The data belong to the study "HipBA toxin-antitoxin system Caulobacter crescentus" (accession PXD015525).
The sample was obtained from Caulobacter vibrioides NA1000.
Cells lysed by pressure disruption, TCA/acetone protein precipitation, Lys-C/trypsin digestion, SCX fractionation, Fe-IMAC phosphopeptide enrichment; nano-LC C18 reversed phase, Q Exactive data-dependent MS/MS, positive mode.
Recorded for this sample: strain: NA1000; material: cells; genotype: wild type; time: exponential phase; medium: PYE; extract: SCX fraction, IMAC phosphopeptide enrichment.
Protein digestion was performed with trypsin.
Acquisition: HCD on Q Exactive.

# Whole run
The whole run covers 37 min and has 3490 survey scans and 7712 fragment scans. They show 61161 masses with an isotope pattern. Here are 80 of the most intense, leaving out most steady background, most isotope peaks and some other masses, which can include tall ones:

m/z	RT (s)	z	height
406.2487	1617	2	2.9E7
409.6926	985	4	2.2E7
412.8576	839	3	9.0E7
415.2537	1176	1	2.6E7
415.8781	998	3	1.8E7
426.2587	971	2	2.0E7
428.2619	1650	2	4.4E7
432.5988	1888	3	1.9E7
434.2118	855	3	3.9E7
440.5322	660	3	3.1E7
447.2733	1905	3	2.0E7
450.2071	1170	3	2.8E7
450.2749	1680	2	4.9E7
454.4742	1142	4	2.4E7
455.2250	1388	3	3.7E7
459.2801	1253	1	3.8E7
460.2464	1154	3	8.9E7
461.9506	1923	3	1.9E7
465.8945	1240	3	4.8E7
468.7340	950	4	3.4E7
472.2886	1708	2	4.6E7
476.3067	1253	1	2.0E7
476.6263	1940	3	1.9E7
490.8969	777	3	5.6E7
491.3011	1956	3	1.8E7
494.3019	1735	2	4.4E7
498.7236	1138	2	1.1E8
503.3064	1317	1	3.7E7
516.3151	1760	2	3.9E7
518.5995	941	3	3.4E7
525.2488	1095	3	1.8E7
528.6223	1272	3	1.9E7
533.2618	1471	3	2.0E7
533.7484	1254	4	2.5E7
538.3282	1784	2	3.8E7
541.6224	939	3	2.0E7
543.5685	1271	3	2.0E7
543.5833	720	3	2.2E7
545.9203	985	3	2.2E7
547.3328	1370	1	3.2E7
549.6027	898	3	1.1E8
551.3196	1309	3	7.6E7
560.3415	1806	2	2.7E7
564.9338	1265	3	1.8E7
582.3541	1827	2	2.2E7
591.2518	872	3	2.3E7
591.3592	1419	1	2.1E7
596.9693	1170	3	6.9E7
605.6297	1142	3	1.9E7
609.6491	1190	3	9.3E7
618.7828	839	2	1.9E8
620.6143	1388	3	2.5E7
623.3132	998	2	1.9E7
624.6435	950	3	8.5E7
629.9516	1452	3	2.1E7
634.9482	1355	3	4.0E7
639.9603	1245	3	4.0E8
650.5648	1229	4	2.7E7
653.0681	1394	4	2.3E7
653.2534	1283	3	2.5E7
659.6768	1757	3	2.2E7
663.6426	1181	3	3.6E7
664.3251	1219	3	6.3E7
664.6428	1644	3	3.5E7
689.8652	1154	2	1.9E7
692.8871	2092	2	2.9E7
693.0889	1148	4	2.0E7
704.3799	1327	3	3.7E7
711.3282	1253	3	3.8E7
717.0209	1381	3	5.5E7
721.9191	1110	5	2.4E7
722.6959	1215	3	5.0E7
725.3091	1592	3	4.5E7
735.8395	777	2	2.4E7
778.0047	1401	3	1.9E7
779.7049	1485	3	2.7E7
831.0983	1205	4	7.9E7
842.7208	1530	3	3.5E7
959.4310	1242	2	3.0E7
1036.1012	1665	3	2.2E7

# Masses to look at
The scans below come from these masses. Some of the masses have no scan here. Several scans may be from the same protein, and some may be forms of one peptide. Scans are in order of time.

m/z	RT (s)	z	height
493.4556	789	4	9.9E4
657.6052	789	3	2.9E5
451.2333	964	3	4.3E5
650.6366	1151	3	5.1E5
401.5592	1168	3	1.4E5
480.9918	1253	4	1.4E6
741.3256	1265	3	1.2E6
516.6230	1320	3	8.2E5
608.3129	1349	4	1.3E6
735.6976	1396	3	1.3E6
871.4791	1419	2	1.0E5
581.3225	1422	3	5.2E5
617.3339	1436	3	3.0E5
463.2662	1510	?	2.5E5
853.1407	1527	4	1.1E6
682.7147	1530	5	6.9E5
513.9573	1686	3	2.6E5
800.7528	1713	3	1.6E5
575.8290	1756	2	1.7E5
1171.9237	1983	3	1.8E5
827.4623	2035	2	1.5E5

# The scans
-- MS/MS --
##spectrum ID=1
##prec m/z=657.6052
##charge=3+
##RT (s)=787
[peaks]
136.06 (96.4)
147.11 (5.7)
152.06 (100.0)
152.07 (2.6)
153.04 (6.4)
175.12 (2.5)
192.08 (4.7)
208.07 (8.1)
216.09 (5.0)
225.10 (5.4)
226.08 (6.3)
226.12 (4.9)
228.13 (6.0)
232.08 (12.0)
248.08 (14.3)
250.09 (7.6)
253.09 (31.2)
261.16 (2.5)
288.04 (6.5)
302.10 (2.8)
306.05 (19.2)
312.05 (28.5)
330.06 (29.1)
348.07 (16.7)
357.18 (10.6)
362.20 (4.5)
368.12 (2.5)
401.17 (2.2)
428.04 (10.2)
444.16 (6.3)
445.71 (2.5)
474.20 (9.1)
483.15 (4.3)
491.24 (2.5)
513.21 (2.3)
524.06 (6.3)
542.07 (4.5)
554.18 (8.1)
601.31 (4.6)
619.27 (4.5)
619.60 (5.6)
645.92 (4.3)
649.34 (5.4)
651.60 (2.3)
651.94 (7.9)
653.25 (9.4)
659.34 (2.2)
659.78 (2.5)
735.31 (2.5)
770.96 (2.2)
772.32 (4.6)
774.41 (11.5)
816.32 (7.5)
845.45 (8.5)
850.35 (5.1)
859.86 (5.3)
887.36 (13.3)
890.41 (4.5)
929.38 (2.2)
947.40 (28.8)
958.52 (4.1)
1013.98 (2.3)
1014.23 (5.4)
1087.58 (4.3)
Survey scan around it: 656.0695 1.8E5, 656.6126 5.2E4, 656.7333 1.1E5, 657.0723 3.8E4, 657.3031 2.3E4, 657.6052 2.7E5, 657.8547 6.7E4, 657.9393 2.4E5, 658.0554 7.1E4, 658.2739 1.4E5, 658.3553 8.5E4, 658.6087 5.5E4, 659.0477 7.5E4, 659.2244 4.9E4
Leading candidate: DHDDAVYAHPDEDETNK (prob. 0.99)
Marked peaks:
147.11  y1
261.16  y2
362.20  y3
491.24  y4
735.31  y6
850.35  y7
947.40  y8
474.20  y8++
659.78  y11++
859.86  y15++
619.27  y16+++
253.09  b2
368.12  b3
483.15  b4
554.18  b5
653.25  b6
816.32  b7
887.36  b8
929.38  y8-H2O
225.10  a2
651.60  precursor-H2O+++
651.94  precursor-NH3+++
302.10  int DDA
401.17  int DDAV
619.60  y16+++ isotope

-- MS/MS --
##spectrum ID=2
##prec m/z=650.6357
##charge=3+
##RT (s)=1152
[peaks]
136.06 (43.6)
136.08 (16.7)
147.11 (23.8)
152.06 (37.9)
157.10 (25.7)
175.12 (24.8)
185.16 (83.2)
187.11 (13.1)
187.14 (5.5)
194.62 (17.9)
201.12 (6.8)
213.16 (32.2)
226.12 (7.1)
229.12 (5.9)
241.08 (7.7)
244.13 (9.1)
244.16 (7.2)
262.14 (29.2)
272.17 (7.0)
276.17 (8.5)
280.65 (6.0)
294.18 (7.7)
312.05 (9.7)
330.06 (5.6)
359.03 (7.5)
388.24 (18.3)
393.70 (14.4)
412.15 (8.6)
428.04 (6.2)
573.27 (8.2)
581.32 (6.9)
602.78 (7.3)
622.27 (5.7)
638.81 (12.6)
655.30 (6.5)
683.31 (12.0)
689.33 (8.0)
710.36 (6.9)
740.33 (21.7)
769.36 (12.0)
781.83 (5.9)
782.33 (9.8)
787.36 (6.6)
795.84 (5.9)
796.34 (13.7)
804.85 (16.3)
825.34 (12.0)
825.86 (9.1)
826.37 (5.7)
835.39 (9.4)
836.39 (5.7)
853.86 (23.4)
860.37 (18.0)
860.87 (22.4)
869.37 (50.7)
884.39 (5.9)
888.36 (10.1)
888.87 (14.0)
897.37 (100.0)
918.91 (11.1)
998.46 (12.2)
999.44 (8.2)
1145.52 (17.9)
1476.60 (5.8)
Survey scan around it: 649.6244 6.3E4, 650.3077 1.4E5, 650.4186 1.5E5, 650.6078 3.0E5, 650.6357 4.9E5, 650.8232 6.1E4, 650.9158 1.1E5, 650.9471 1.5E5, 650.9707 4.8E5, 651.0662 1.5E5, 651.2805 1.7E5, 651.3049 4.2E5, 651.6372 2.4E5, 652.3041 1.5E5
Leading candidate: LVEENGYFYGRGTSDDK (prob. 0.99)
Marked peaks:
147.11  y1
262.14  y2
622.27  y6
835.39  y8
998.46  y9
1145.52  y10
573.27  y10++
683.31  y12++
740.33  y13++
804.85  y14++
869.37  y15++
918.91  y16++
213.16  b2
244.13  y2-H2O
795.84  y14-H2O++
796.34  y14-NH3++
860.37  y15-H2O++
860.87  y15-NH3++
185.16  a2
201.12  int VE-CO
229.12  int VE
136.08  immonium Y

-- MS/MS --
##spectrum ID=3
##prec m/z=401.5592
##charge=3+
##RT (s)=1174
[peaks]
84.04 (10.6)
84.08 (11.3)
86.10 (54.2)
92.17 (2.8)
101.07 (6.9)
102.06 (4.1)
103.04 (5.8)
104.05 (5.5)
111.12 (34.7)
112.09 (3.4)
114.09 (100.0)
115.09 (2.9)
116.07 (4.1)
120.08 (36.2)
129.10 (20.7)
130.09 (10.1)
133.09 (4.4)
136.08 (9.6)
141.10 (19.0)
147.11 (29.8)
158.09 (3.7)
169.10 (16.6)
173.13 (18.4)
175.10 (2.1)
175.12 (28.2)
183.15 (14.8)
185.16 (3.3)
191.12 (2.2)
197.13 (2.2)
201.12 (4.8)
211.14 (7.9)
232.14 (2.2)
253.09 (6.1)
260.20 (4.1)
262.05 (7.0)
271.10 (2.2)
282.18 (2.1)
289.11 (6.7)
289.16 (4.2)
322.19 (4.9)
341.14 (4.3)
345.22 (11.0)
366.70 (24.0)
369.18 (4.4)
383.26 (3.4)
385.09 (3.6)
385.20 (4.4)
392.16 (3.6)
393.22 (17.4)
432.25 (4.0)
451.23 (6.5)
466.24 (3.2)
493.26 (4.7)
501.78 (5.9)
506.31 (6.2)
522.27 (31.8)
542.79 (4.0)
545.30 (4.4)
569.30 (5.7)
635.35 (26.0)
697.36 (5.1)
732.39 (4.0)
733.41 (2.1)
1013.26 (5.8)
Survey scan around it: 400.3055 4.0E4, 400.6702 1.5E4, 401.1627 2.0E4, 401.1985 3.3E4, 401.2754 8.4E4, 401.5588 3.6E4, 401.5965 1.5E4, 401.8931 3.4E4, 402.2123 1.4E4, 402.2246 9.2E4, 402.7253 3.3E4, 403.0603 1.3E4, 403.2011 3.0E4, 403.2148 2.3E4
Leading candidate: TVRPDQLAFR (prob. 0.99)
Marked peaks:
175.12  y1
322.19  y2
393.22  y3
506.31  y4
501.78  y8++
201.12  b2
569.30  b5
697.36  b6
158.09  y1-NH3
493.26  y8-NH3++
542.79  y9-NH3++
173.13  a2
369.18  int RPD
84.04  immonium Q-NH3
86.10  immonium L/I
101.07  immonium Q
112.09  immonium R-NH3
120.08  immonium F
Probably mixed in: APLAFER [z=2] - b2 169.10, b3 282.18, y3 451.23, y4 522.27, y5 635.35

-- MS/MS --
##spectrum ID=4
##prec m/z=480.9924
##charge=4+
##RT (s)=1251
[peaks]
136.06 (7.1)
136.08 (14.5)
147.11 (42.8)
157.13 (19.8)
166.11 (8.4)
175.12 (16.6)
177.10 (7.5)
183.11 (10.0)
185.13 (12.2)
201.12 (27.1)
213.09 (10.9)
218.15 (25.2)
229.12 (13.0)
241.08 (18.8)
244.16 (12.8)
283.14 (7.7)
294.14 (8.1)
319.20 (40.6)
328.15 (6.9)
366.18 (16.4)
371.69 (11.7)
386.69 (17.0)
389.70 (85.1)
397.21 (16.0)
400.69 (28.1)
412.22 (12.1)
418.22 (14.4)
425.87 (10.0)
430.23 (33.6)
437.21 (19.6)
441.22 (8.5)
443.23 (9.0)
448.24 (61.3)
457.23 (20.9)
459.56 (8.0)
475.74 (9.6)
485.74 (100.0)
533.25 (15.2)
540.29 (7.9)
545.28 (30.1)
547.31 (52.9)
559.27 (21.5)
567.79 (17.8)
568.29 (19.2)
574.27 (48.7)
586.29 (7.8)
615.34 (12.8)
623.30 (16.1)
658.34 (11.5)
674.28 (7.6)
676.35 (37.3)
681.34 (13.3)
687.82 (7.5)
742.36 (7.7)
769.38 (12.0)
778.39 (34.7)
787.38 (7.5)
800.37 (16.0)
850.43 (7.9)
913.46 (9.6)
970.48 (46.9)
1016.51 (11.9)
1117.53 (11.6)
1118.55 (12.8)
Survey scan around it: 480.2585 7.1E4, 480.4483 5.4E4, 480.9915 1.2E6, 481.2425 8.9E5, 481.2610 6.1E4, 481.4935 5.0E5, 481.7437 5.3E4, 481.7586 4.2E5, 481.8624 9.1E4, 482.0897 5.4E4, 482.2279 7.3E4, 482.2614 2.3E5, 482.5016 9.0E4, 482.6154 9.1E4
Leading candidate: DIHAHPELGFQEVETAK (prob. 0.99)
Marked peaks:
147.11  y1
218.15  y2
319.20  y3
448.24  y4
547.31  y5
676.35  y6
778.39  y14++
389.70  y14++++
229.12  b2
366.18  b3
437.21  b4
574.27  b5
800.37  b7
400.69  b7++
913.46  b8
457.23  b8++
970.48  b9
485.74  b9++
559.27  b10++
623.30  b11++
687.82  b12++
430.23  y4-H2O
658.34  y6-H2O
787.38  y7-NH3
769.38  y14-H2O++
201.12  a2
397.21  int PELG

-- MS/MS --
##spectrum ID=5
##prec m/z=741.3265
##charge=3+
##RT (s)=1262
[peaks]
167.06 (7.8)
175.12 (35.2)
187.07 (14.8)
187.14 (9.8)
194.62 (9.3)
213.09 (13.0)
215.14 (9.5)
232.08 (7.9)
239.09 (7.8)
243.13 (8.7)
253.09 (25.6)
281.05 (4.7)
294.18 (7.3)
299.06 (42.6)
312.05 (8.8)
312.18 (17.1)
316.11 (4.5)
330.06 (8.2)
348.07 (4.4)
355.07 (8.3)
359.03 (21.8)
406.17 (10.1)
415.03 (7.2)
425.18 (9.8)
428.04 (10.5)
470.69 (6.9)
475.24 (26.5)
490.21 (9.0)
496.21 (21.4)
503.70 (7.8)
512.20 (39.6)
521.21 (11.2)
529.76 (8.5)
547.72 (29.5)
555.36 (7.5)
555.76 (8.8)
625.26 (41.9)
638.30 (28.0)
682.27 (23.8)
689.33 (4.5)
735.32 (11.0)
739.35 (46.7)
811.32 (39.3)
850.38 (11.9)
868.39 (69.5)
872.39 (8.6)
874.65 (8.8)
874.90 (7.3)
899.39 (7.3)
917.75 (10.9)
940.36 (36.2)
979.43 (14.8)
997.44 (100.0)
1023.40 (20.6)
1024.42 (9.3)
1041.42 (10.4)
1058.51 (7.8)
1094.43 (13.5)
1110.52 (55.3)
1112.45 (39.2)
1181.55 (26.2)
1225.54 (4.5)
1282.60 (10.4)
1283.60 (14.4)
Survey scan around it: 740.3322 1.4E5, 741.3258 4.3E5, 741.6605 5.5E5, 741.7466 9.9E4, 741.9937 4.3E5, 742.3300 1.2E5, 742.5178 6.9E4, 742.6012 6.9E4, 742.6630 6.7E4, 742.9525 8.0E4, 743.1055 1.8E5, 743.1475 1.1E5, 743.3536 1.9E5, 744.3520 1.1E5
Leading candidate: HDTAAEGEETALEETYYHR (prob. 0.99)
Marked peaks:
175.12  y1
312.18  y2
475.24  y3
638.30  y4
739.35  y5
868.39  y6
997.44  y7
1110.52  y8
555.76  y8++
1181.55  y9
1282.60  y10
899.39  y15++
253.09  b2
425.18  b4
496.21  b5
625.26  b6
682.27  b7
811.32  b8
406.17  b8++
940.36  b9
470.69  b9++
1041.42  b10
521.21  b10++
1112.45  b11
1225.54  b12
1024.42  b18++
850.38  y6-H2O
979.43  y7-H2O
490.21  y7-H2O++
1023.40  b10-H2O
512.20  b10-H2O++
1094.43  b11-H2O
547.72  b11-H2O++
735.32  precursor-H2O+++
187.07  int EG
215.14  int LE-CO
243.13  int LE
316.11  int EGE
1283.60  y10 isotope

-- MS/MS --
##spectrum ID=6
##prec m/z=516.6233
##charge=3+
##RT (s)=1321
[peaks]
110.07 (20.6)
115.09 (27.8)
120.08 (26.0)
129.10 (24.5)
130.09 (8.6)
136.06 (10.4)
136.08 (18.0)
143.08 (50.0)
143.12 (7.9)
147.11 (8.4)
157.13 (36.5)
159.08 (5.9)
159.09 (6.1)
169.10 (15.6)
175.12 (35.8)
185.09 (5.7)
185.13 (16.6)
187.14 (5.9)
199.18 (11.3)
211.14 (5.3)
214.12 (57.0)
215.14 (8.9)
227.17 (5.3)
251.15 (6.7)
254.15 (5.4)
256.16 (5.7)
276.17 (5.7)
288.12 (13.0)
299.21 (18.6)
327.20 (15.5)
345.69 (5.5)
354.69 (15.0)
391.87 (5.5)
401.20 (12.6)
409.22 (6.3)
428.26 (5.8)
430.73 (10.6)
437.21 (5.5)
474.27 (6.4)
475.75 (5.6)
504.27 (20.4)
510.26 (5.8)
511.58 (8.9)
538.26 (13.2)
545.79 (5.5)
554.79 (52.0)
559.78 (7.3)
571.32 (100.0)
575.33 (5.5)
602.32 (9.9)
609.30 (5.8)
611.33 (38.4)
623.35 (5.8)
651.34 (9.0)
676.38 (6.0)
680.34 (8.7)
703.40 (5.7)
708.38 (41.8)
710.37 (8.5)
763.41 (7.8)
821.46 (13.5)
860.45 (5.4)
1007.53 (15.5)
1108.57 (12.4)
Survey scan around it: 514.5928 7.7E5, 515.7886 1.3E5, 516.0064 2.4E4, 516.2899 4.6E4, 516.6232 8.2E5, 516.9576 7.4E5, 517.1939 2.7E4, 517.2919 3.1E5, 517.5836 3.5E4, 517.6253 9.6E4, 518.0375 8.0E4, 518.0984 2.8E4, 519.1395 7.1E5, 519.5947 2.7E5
Leading candidate: AAAILTGEIHPALDR (prob. 0.99)
Marked peaks:
175.12  y1
474.27  y4
571.32  y5
708.38  y6
354.69  y6++
821.46  y7
1007.53  y9
504.27  y9++
1108.57  y10
554.79  y10++
611.33  y11++
703.40  y13++
143.08  b2
214.12  b3
327.20  b4
345.69  y6-H2O++
545.79  y10-H2O++
602.32  y11-H2O++
115.09  a2
299.21  a4
157.13  int AI-CO
159.08  int TG
169.10  int PA
185.13  int AI
187.14  int LT-CO
199.18  int IL-CO
215.14  int LT
227.17  int IL
251.15  int IH
256.16  int AAI
288.12  int TGE
401.20  int LTGE
437.21  int GEIH
110.07  immonium H

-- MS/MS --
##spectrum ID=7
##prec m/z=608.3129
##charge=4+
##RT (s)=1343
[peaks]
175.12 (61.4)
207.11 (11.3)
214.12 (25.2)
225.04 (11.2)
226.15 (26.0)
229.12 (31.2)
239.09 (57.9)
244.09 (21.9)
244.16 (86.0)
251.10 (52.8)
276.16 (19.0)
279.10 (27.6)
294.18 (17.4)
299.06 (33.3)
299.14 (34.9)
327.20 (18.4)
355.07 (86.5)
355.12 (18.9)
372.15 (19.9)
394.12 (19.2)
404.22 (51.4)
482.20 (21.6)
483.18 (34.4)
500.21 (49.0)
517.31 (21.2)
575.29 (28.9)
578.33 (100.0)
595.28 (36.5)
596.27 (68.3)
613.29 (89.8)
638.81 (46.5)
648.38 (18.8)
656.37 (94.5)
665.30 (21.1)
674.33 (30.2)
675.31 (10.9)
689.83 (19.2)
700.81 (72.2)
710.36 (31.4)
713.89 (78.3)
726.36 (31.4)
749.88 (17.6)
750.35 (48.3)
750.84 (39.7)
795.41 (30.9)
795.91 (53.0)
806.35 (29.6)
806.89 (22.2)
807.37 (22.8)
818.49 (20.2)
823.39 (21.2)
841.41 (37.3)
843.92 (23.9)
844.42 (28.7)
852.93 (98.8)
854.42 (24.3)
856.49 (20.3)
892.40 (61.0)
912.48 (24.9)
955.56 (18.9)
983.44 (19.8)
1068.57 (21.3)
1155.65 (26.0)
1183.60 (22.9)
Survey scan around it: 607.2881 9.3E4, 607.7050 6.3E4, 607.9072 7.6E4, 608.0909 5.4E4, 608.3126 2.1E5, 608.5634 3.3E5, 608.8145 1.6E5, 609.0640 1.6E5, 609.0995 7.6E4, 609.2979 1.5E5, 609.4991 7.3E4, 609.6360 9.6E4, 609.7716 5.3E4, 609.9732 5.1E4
Leading candidate: QQDQLIDYDGVAEVAQREKPK (prob. 0.99)
Marked peaks:
244.16  y2
856.49  y7
955.56  y8
1155.65  y10
578.33  y10++
656.37  y12++
713.89  y13++
795.41  y14++
852.93  y15++
372.15  b3
500.21  b4
613.29  b5
841.41  b7
226.15  y2-H2O
843.92  y15-H2O++
844.42  y15-NH3++
355.12  b3-NH3
482.20  b4-H2O
483.18  b4-NH3
595.28  b5-H2O
596.27  b5-NH3
823.39  b7-H2O
229.12  int ID
244.09  int QD
251.10  int DY-CO
279.10  int DY
394.12  int DYD
795.91  y14++ isotope

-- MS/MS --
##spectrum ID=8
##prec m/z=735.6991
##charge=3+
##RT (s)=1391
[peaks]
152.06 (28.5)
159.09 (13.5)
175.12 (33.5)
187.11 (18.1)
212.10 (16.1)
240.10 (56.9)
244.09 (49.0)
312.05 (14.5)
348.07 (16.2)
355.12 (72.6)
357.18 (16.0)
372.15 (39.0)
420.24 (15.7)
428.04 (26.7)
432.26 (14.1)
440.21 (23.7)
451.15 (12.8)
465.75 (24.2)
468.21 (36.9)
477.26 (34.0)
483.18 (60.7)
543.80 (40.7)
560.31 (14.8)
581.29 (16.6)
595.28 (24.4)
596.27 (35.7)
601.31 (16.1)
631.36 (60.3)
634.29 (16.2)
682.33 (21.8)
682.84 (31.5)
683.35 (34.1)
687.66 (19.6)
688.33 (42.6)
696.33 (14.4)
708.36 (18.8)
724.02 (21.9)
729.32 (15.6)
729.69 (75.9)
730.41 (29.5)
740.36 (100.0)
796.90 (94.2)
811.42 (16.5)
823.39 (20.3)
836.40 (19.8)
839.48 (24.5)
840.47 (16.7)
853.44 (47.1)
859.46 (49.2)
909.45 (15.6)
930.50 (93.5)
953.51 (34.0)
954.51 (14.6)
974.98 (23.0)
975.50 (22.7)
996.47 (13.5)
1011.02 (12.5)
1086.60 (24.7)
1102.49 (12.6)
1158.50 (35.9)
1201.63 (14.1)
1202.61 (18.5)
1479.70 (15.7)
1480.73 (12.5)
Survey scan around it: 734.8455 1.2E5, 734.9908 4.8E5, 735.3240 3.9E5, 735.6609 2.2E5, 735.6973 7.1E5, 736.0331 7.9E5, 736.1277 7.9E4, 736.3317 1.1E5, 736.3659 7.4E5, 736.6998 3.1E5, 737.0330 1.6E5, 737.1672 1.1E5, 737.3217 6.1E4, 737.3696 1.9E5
Against scan 7, this peptide measures about 225.15 Da lighter. Shared peaks include that scan's b3. Shifted by that mass, divided by the ion's charge: scan 7's y7 to 631.36 (y5 here), y8 to 730.41 (y6 here), y10 to 930.50 (y8 here), y10++ to 465.75 (y8++ here), y12++ to 543.80 (y10++ here).
Leading candidate: QQDQLIDYDGVAEVAQREK (prob. 0.99)
Marked peaks:
432.26  y3
560.31  y4
631.36  y5
730.41  y6
859.46  y7
930.50  y8
465.75  y8++
1086.60  y10
543.80  y10++
1201.63  y11
601.31  y11++
682.84  y12++
1479.70  y13
740.36  y13++
796.90  y14++
853.44  y15++
974.98  y17++
372.15  b3
240.10  b2-NH3
355.12  b3-NH3
483.18  b4-NH3
595.28  b5-H2O
596.27  b5-NH3
708.36  b6-H2O
823.39  b7-H2O
1158.50  b10-H2O
729.69  precursor-H2O+++
244.09  int QD
357.18  int DQL
451.15  int DYDG
683.35  y12++ isotope

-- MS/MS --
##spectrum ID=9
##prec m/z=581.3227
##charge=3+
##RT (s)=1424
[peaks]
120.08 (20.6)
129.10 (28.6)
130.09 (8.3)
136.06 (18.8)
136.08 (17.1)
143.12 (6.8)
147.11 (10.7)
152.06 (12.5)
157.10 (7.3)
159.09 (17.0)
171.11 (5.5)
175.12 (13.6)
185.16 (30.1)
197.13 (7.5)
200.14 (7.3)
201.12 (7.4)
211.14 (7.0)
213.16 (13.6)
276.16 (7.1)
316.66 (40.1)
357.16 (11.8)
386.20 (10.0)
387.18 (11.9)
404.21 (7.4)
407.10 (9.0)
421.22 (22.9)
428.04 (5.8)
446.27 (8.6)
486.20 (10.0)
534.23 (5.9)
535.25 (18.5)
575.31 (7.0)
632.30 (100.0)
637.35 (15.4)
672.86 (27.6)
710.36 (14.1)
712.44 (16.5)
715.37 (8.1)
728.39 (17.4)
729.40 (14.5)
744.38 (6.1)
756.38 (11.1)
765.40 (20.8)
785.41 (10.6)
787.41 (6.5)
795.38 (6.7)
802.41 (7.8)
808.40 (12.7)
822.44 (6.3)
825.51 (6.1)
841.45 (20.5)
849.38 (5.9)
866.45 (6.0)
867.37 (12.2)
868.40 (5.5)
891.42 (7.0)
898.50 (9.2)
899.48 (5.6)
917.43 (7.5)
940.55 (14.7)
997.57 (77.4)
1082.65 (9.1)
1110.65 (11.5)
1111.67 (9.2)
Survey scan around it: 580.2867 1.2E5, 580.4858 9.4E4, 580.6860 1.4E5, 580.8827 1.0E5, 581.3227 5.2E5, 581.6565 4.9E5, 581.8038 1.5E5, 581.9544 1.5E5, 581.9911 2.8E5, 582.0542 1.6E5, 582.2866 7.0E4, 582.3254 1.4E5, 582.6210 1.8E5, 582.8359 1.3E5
Leading candidate: VLIRTELDGLPMQEK (prob. 0.99)
Marked peaks:
147.11  y1
404.21  y3
535.25  y4
632.30  y5
316.66  y5++
802.41  y7
917.43  y8
765.40  y13++
213.16  b2
712.44  b6
825.51  b7
940.55  b8
997.57  b9
1110.65  b10
129.10  y1-H2O
130.09  y1-NH3
386.20  y3-H2O
387.18  y3-NH3
185.16  a2
1082.65  a10
575.31  precursor-H2O+++
143.12  int GL-CO
171.11  int GL
211.14  int LP
357.16  int PMQ
486.20  int PMQE

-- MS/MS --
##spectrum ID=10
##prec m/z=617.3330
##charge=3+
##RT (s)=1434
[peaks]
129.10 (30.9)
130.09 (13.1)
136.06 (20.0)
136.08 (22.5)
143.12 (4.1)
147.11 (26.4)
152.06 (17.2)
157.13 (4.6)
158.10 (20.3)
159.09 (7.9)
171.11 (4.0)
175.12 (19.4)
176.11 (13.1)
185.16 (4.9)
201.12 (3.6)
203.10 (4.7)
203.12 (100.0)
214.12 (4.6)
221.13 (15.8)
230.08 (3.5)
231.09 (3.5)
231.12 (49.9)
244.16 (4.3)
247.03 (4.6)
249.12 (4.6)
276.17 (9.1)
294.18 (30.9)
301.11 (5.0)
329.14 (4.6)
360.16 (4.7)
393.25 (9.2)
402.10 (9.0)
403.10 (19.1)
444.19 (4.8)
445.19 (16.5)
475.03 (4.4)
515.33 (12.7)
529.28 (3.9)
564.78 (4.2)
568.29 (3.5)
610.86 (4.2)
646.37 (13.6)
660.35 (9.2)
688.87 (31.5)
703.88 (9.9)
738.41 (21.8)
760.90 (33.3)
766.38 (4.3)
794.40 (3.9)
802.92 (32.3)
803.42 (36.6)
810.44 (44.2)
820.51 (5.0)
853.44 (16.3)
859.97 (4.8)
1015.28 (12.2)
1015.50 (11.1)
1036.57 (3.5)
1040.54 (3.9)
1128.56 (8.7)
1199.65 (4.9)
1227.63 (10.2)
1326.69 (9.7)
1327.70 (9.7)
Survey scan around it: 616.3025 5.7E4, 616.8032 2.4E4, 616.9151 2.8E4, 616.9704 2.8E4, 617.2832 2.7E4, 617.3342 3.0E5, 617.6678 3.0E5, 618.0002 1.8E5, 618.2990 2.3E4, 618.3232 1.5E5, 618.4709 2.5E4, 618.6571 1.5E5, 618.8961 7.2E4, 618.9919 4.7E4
Leading candidate: MVVNDAALTDRTAVVFK (prob. 0.99)
Marked peaks:
147.11  y1
294.18  y2
393.25  y3
820.51  y7
1036.57  y9
610.86  y11++
646.37  y12++
703.88  y13++
760.90  y14++
810.44  y15++
859.97  y16++
231.12  b2
129.10  y1-H2O
130.09  y1-NH3
203.12  a2
301.11  int NDA
329.14  int VND

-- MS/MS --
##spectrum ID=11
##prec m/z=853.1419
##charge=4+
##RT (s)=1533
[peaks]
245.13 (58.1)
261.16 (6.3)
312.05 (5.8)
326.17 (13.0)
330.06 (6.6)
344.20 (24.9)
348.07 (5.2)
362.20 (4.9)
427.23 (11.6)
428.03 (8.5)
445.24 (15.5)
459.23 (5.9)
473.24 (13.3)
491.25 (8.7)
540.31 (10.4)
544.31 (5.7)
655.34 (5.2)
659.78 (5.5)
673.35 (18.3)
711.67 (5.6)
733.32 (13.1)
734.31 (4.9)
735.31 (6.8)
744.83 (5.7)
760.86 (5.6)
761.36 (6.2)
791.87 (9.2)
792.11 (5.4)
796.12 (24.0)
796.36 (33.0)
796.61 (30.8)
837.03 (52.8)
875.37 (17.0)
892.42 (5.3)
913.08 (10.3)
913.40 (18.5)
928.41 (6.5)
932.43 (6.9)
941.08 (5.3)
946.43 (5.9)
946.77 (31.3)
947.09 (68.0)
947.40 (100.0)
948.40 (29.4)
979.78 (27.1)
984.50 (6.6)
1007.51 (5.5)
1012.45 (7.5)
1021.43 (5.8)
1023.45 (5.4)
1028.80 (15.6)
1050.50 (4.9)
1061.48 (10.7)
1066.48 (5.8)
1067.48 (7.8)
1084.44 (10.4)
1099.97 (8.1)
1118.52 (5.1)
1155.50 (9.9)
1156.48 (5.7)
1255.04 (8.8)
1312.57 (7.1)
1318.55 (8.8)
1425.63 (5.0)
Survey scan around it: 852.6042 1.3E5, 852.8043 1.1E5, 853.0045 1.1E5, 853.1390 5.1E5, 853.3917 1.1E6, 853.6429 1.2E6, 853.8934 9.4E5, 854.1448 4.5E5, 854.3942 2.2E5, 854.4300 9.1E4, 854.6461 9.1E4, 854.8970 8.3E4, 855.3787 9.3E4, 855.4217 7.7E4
Against scan 1, this peptide measures about 1438.74 Da heavier. Recurring here: scan 1's y2, y3, y4, y6, y8 and y11++.
Leading candidate: DLPFVTIDPVDARDHDDAVYAHPDEDETNK (prob. 0.99)
Marked peaks:
261.16  y2
362.20  y3
491.25  y4
735.31  y6
947.40  y8
1084.44  y9
1155.50  y10
1318.55  y11
659.78  y11++
744.83  y13++
733.32  y19+++
1255.04  y22++
837.03  y22+++
1312.57  y23++
875.37  y23+++
913.08  y24+++
946.77  y25+++
979.78  y26+++
1028.80  y27+++
326.17  b3
473.24  b4
673.35  b6
892.42  b24+++
344.20  y3-H2O
655.34  b6-H2O
445.24  a4
245.13  int PF
947.09  y25+++ isotope

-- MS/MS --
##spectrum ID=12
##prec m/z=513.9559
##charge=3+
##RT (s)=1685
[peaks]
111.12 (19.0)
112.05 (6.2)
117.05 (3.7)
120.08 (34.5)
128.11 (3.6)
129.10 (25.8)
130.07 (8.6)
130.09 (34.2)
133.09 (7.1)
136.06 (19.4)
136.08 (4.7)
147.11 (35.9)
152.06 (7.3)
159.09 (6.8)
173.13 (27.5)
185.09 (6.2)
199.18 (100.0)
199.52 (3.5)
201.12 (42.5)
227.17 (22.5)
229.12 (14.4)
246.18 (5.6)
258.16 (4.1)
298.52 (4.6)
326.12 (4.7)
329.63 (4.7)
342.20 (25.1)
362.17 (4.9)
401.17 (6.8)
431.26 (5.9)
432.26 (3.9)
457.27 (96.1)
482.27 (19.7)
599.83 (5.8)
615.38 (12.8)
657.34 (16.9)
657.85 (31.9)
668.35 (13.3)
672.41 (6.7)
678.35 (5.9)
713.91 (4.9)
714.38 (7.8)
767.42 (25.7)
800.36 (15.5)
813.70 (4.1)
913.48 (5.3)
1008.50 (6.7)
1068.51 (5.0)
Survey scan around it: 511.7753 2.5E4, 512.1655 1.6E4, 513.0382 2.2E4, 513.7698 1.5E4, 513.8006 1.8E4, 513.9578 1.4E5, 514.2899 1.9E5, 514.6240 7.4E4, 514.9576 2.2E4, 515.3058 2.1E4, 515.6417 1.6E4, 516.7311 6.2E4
Leading candidate: LLDLGDPRIDWVK (prob. 0.99)
Marked peaks:
147.11  y1
246.18  y2
432.26  y3
457.27  y7++
599.83  y10++
657.34  y11++
227.17  b2
342.20  b3
129.10  y1-H2O
130.09  y1-NH3
199.18  a2
201.12  int LD-CO
229.12  int LD
401.17  int DLGD
482.27  int DPRI
668.35  int PRIDW
767.42  int PRIDWV
159.09  immonium W

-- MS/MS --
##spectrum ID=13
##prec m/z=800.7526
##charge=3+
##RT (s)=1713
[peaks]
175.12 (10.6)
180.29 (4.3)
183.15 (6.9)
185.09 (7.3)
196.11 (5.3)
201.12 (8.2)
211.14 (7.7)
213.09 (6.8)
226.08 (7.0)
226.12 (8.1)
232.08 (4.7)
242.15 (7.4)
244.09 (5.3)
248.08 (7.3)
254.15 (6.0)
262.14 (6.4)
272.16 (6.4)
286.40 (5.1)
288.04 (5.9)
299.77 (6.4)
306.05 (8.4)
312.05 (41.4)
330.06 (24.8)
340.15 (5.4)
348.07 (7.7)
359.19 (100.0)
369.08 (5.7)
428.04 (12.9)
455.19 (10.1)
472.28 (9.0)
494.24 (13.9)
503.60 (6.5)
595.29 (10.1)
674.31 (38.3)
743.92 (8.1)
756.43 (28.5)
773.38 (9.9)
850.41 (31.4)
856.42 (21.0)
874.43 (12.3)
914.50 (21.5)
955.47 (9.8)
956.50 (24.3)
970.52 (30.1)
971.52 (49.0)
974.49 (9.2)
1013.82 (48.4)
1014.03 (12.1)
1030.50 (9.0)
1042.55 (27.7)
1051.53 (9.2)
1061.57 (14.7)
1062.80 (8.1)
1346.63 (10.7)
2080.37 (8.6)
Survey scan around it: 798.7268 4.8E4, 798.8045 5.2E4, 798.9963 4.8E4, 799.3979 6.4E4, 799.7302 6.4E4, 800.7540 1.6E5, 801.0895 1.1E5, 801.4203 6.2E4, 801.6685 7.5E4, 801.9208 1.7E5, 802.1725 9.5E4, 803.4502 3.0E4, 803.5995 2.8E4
Leading candidate: DPSAFGVVTVGSIQAGSAGNIIPDK (prob. 0.99)
Marked peaks:
262.14  y2
359.19  y3
472.28  y4
756.43  y7
914.50  y9
971.52  y10
1042.55  y11
213.09  b2
674.31  b7
773.38  b8
874.43  b9
1030.50  b11
856.42  b9-H2O
955.47  b10-H2O
185.09  a2
183.15  int IP-CO
201.12  int VT
211.14  int IP
242.15  int IQ

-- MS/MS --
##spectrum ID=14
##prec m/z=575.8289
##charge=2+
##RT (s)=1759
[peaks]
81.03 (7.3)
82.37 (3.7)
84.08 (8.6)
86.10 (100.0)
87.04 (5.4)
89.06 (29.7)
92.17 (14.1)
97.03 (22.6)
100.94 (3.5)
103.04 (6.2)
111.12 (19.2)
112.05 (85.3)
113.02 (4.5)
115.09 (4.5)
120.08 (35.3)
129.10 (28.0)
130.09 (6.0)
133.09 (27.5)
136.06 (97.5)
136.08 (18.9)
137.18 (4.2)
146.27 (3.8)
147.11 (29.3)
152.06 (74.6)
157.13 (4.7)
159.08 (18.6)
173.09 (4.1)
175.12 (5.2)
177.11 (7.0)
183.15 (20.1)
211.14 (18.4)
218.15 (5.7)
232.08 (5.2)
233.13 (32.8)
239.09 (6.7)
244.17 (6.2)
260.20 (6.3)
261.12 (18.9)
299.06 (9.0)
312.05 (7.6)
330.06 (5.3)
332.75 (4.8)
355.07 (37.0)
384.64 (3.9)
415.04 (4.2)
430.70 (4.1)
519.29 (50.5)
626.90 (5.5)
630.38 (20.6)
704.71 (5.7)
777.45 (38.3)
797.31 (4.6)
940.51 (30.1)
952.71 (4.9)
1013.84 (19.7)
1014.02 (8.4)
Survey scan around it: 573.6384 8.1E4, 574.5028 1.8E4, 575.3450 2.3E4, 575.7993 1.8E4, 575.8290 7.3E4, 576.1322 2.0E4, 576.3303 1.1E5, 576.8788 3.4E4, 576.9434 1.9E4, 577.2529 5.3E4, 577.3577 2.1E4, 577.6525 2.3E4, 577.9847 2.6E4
Leading candidate: LPYFGELALK (prob. 0.99)
Marked peaks:
147.11  y1
260.20  y2
630.38  y6
777.45  y7
940.51  y8
519.29  y9++
211.14  b2
129.10  y1-H2O
130.09  y1-NH3
183.15  a2
84.08  immonium K-NH3
86.10  immonium L/I
120.08  immonium F
136.08  immonium Y

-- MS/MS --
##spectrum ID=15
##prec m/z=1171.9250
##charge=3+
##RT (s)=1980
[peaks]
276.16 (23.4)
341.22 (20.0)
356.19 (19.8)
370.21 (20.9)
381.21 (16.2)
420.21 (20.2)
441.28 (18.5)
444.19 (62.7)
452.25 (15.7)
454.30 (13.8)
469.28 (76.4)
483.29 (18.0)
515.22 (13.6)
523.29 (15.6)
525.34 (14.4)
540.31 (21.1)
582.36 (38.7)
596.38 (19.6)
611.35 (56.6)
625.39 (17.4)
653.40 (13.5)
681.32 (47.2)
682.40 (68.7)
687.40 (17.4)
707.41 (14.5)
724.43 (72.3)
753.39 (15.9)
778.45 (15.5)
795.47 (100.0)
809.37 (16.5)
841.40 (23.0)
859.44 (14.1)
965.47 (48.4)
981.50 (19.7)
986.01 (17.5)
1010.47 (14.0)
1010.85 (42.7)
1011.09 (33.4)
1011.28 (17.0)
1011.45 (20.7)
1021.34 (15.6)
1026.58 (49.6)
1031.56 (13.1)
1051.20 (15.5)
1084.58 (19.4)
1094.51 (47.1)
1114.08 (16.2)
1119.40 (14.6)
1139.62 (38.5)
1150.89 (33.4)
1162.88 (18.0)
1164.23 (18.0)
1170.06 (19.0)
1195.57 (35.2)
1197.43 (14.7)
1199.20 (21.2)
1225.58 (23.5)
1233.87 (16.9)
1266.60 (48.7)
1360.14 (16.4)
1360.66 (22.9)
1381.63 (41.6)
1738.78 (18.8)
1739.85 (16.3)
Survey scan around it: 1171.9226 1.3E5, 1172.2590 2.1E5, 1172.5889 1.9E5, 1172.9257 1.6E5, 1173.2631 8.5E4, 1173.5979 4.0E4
Leading candidate: unassigned

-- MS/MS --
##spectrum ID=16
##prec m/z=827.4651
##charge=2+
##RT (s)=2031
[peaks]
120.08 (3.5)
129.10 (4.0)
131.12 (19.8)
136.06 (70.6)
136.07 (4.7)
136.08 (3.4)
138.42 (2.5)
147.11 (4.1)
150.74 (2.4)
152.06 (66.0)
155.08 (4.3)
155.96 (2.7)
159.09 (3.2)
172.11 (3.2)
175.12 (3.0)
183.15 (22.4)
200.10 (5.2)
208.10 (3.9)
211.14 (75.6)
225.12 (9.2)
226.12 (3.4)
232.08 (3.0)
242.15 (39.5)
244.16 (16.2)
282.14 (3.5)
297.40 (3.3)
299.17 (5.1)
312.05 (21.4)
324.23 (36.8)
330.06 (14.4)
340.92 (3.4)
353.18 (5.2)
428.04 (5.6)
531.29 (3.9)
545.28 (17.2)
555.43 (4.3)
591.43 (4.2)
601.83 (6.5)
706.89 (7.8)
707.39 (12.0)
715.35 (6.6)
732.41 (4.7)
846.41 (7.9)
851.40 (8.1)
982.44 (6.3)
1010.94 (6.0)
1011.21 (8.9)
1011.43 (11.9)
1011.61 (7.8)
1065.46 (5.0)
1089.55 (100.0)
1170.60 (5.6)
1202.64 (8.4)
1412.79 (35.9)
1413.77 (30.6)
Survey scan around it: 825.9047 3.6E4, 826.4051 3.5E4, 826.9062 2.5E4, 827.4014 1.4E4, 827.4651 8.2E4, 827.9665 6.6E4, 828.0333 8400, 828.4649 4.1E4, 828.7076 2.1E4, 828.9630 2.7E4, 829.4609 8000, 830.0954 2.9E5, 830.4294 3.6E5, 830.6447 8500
Leading candidate: LQPLLPQWFGVMPK (prob. 0.90)
Marked peaks:
147.11  y1
244.16  y2
531.29  y5
1089.55  y9
545.28  y9++
1202.64  y10
601.83  y10++
1412.79  y12
706.89  y12++
242.15  b2
129.10  y1-H2O
225.12  b2-NH3
324.23  int PLL
715.35  int PQWFGV
120.08  immonium F
159.09  immonium W

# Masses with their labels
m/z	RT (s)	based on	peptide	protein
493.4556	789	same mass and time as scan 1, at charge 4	DHDDAVYAHPDEDETNK	rnr
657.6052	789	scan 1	DHDDAVYAHPDEDETNK	rnr
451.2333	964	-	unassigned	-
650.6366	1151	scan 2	LVEENGYFYGRGTSDDK	N-acyl-L-amino acid amidohydrolase (A0A0H3CEN1)
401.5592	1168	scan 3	TVRPDQLAFR	N-acyl-L-amino acid amidohydrolase (A0A0H3CEN1)
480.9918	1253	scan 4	DIHAHPELGFQEVETAK	N-acyl-L-amino acid amidohydrolase (A0A0H3CBR1)
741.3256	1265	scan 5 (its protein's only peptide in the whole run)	HDTAAEGEETALEETYYHR	iolB (rests on one peptide)
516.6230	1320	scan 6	AAAILTGEIHPALDR	DUF885 domain-containing protein (A0A0H3CAV8)
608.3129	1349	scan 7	QQDQLIDYDGVAEVAQREKPK	glyA
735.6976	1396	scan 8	QQDQLIDYDGVAEVAQREK	glyA
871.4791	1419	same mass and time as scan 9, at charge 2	VLIRTELDGLPMQEK	N-acyl-L-amino acid amidohydrolase (A0A0H3CBR1)
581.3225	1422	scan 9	VLIRTELDGLPMQEK	N-acyl-L-amino acid amidohydrolase (A0A0H3CBR1)
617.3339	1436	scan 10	MVVNDAALTDRTAVVFK	N-acyl-L-amino acid amidohydrolase (A0A0H3CBR1)
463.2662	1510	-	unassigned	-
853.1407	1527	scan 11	DLPFVTIDPVDARDHDDAVYAHPDEDETNK	rnr
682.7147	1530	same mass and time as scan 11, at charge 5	DLPFVTIDPVDARDHDDAVYAHPDEDETNK	rnr
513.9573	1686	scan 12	LLDLGDPRIDWVK	Acetolactate synthase (A0A0H3C5S6)
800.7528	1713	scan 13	DPSAFGVVTVGSIQAGSAGNIIPDK	N-acyl-L-amino acid amidohydrolase (A0A0H3CBR1)
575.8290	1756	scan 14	LPYFGELALK	Acetolactate synthase (A0A0H3C5S6)
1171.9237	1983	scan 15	unassigned	-
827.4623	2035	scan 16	LQPLLPQWFGVMPK	DUF885 domain-containing protein (A0A0H3CAV8)

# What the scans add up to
- Scans 1 and 11: 2 peptides of Ribonuclease R (rnr, A0A0H3CAS2). These scans cover residues 267-296 of its 760 residues.
- Scans 2 and 3: 2 peptides of N-acyl-L-amino acid amidohydrolase (CCNA_03347, A0A0H3CEN1). These scans cover residues 29-38 and 128-144 of its 474 residues.
- Scans 4, 9, 10 and 13: 4 peptides of N-acyl-L-amino acid amidohydrolase (CCNA_02900, A0A0H3CBR1). These scans cover residues 49-65, 99-113, 264-288 and 336-352 of its 437 residues.
- Scans 6 and 16: 2 peptides of DUF885 domain-containing protein (CCNA_03148, A0A0H3CAV8). These scans cover residues 236-250 and 360-373 of its 597 residues.
- Scans 7 and 8: 2 peptides of Serine hydroxymethyltransferase (glyA, Q9A8J6). These scans cover residues 156-176 of its 429 residues.
- Scans 12 and 14: 2 peptides of Acetolactate synthase (CCNA_00397, A0A0H3C5S6). These scans cover residues 248-257 and 462-474 of its 512 residues.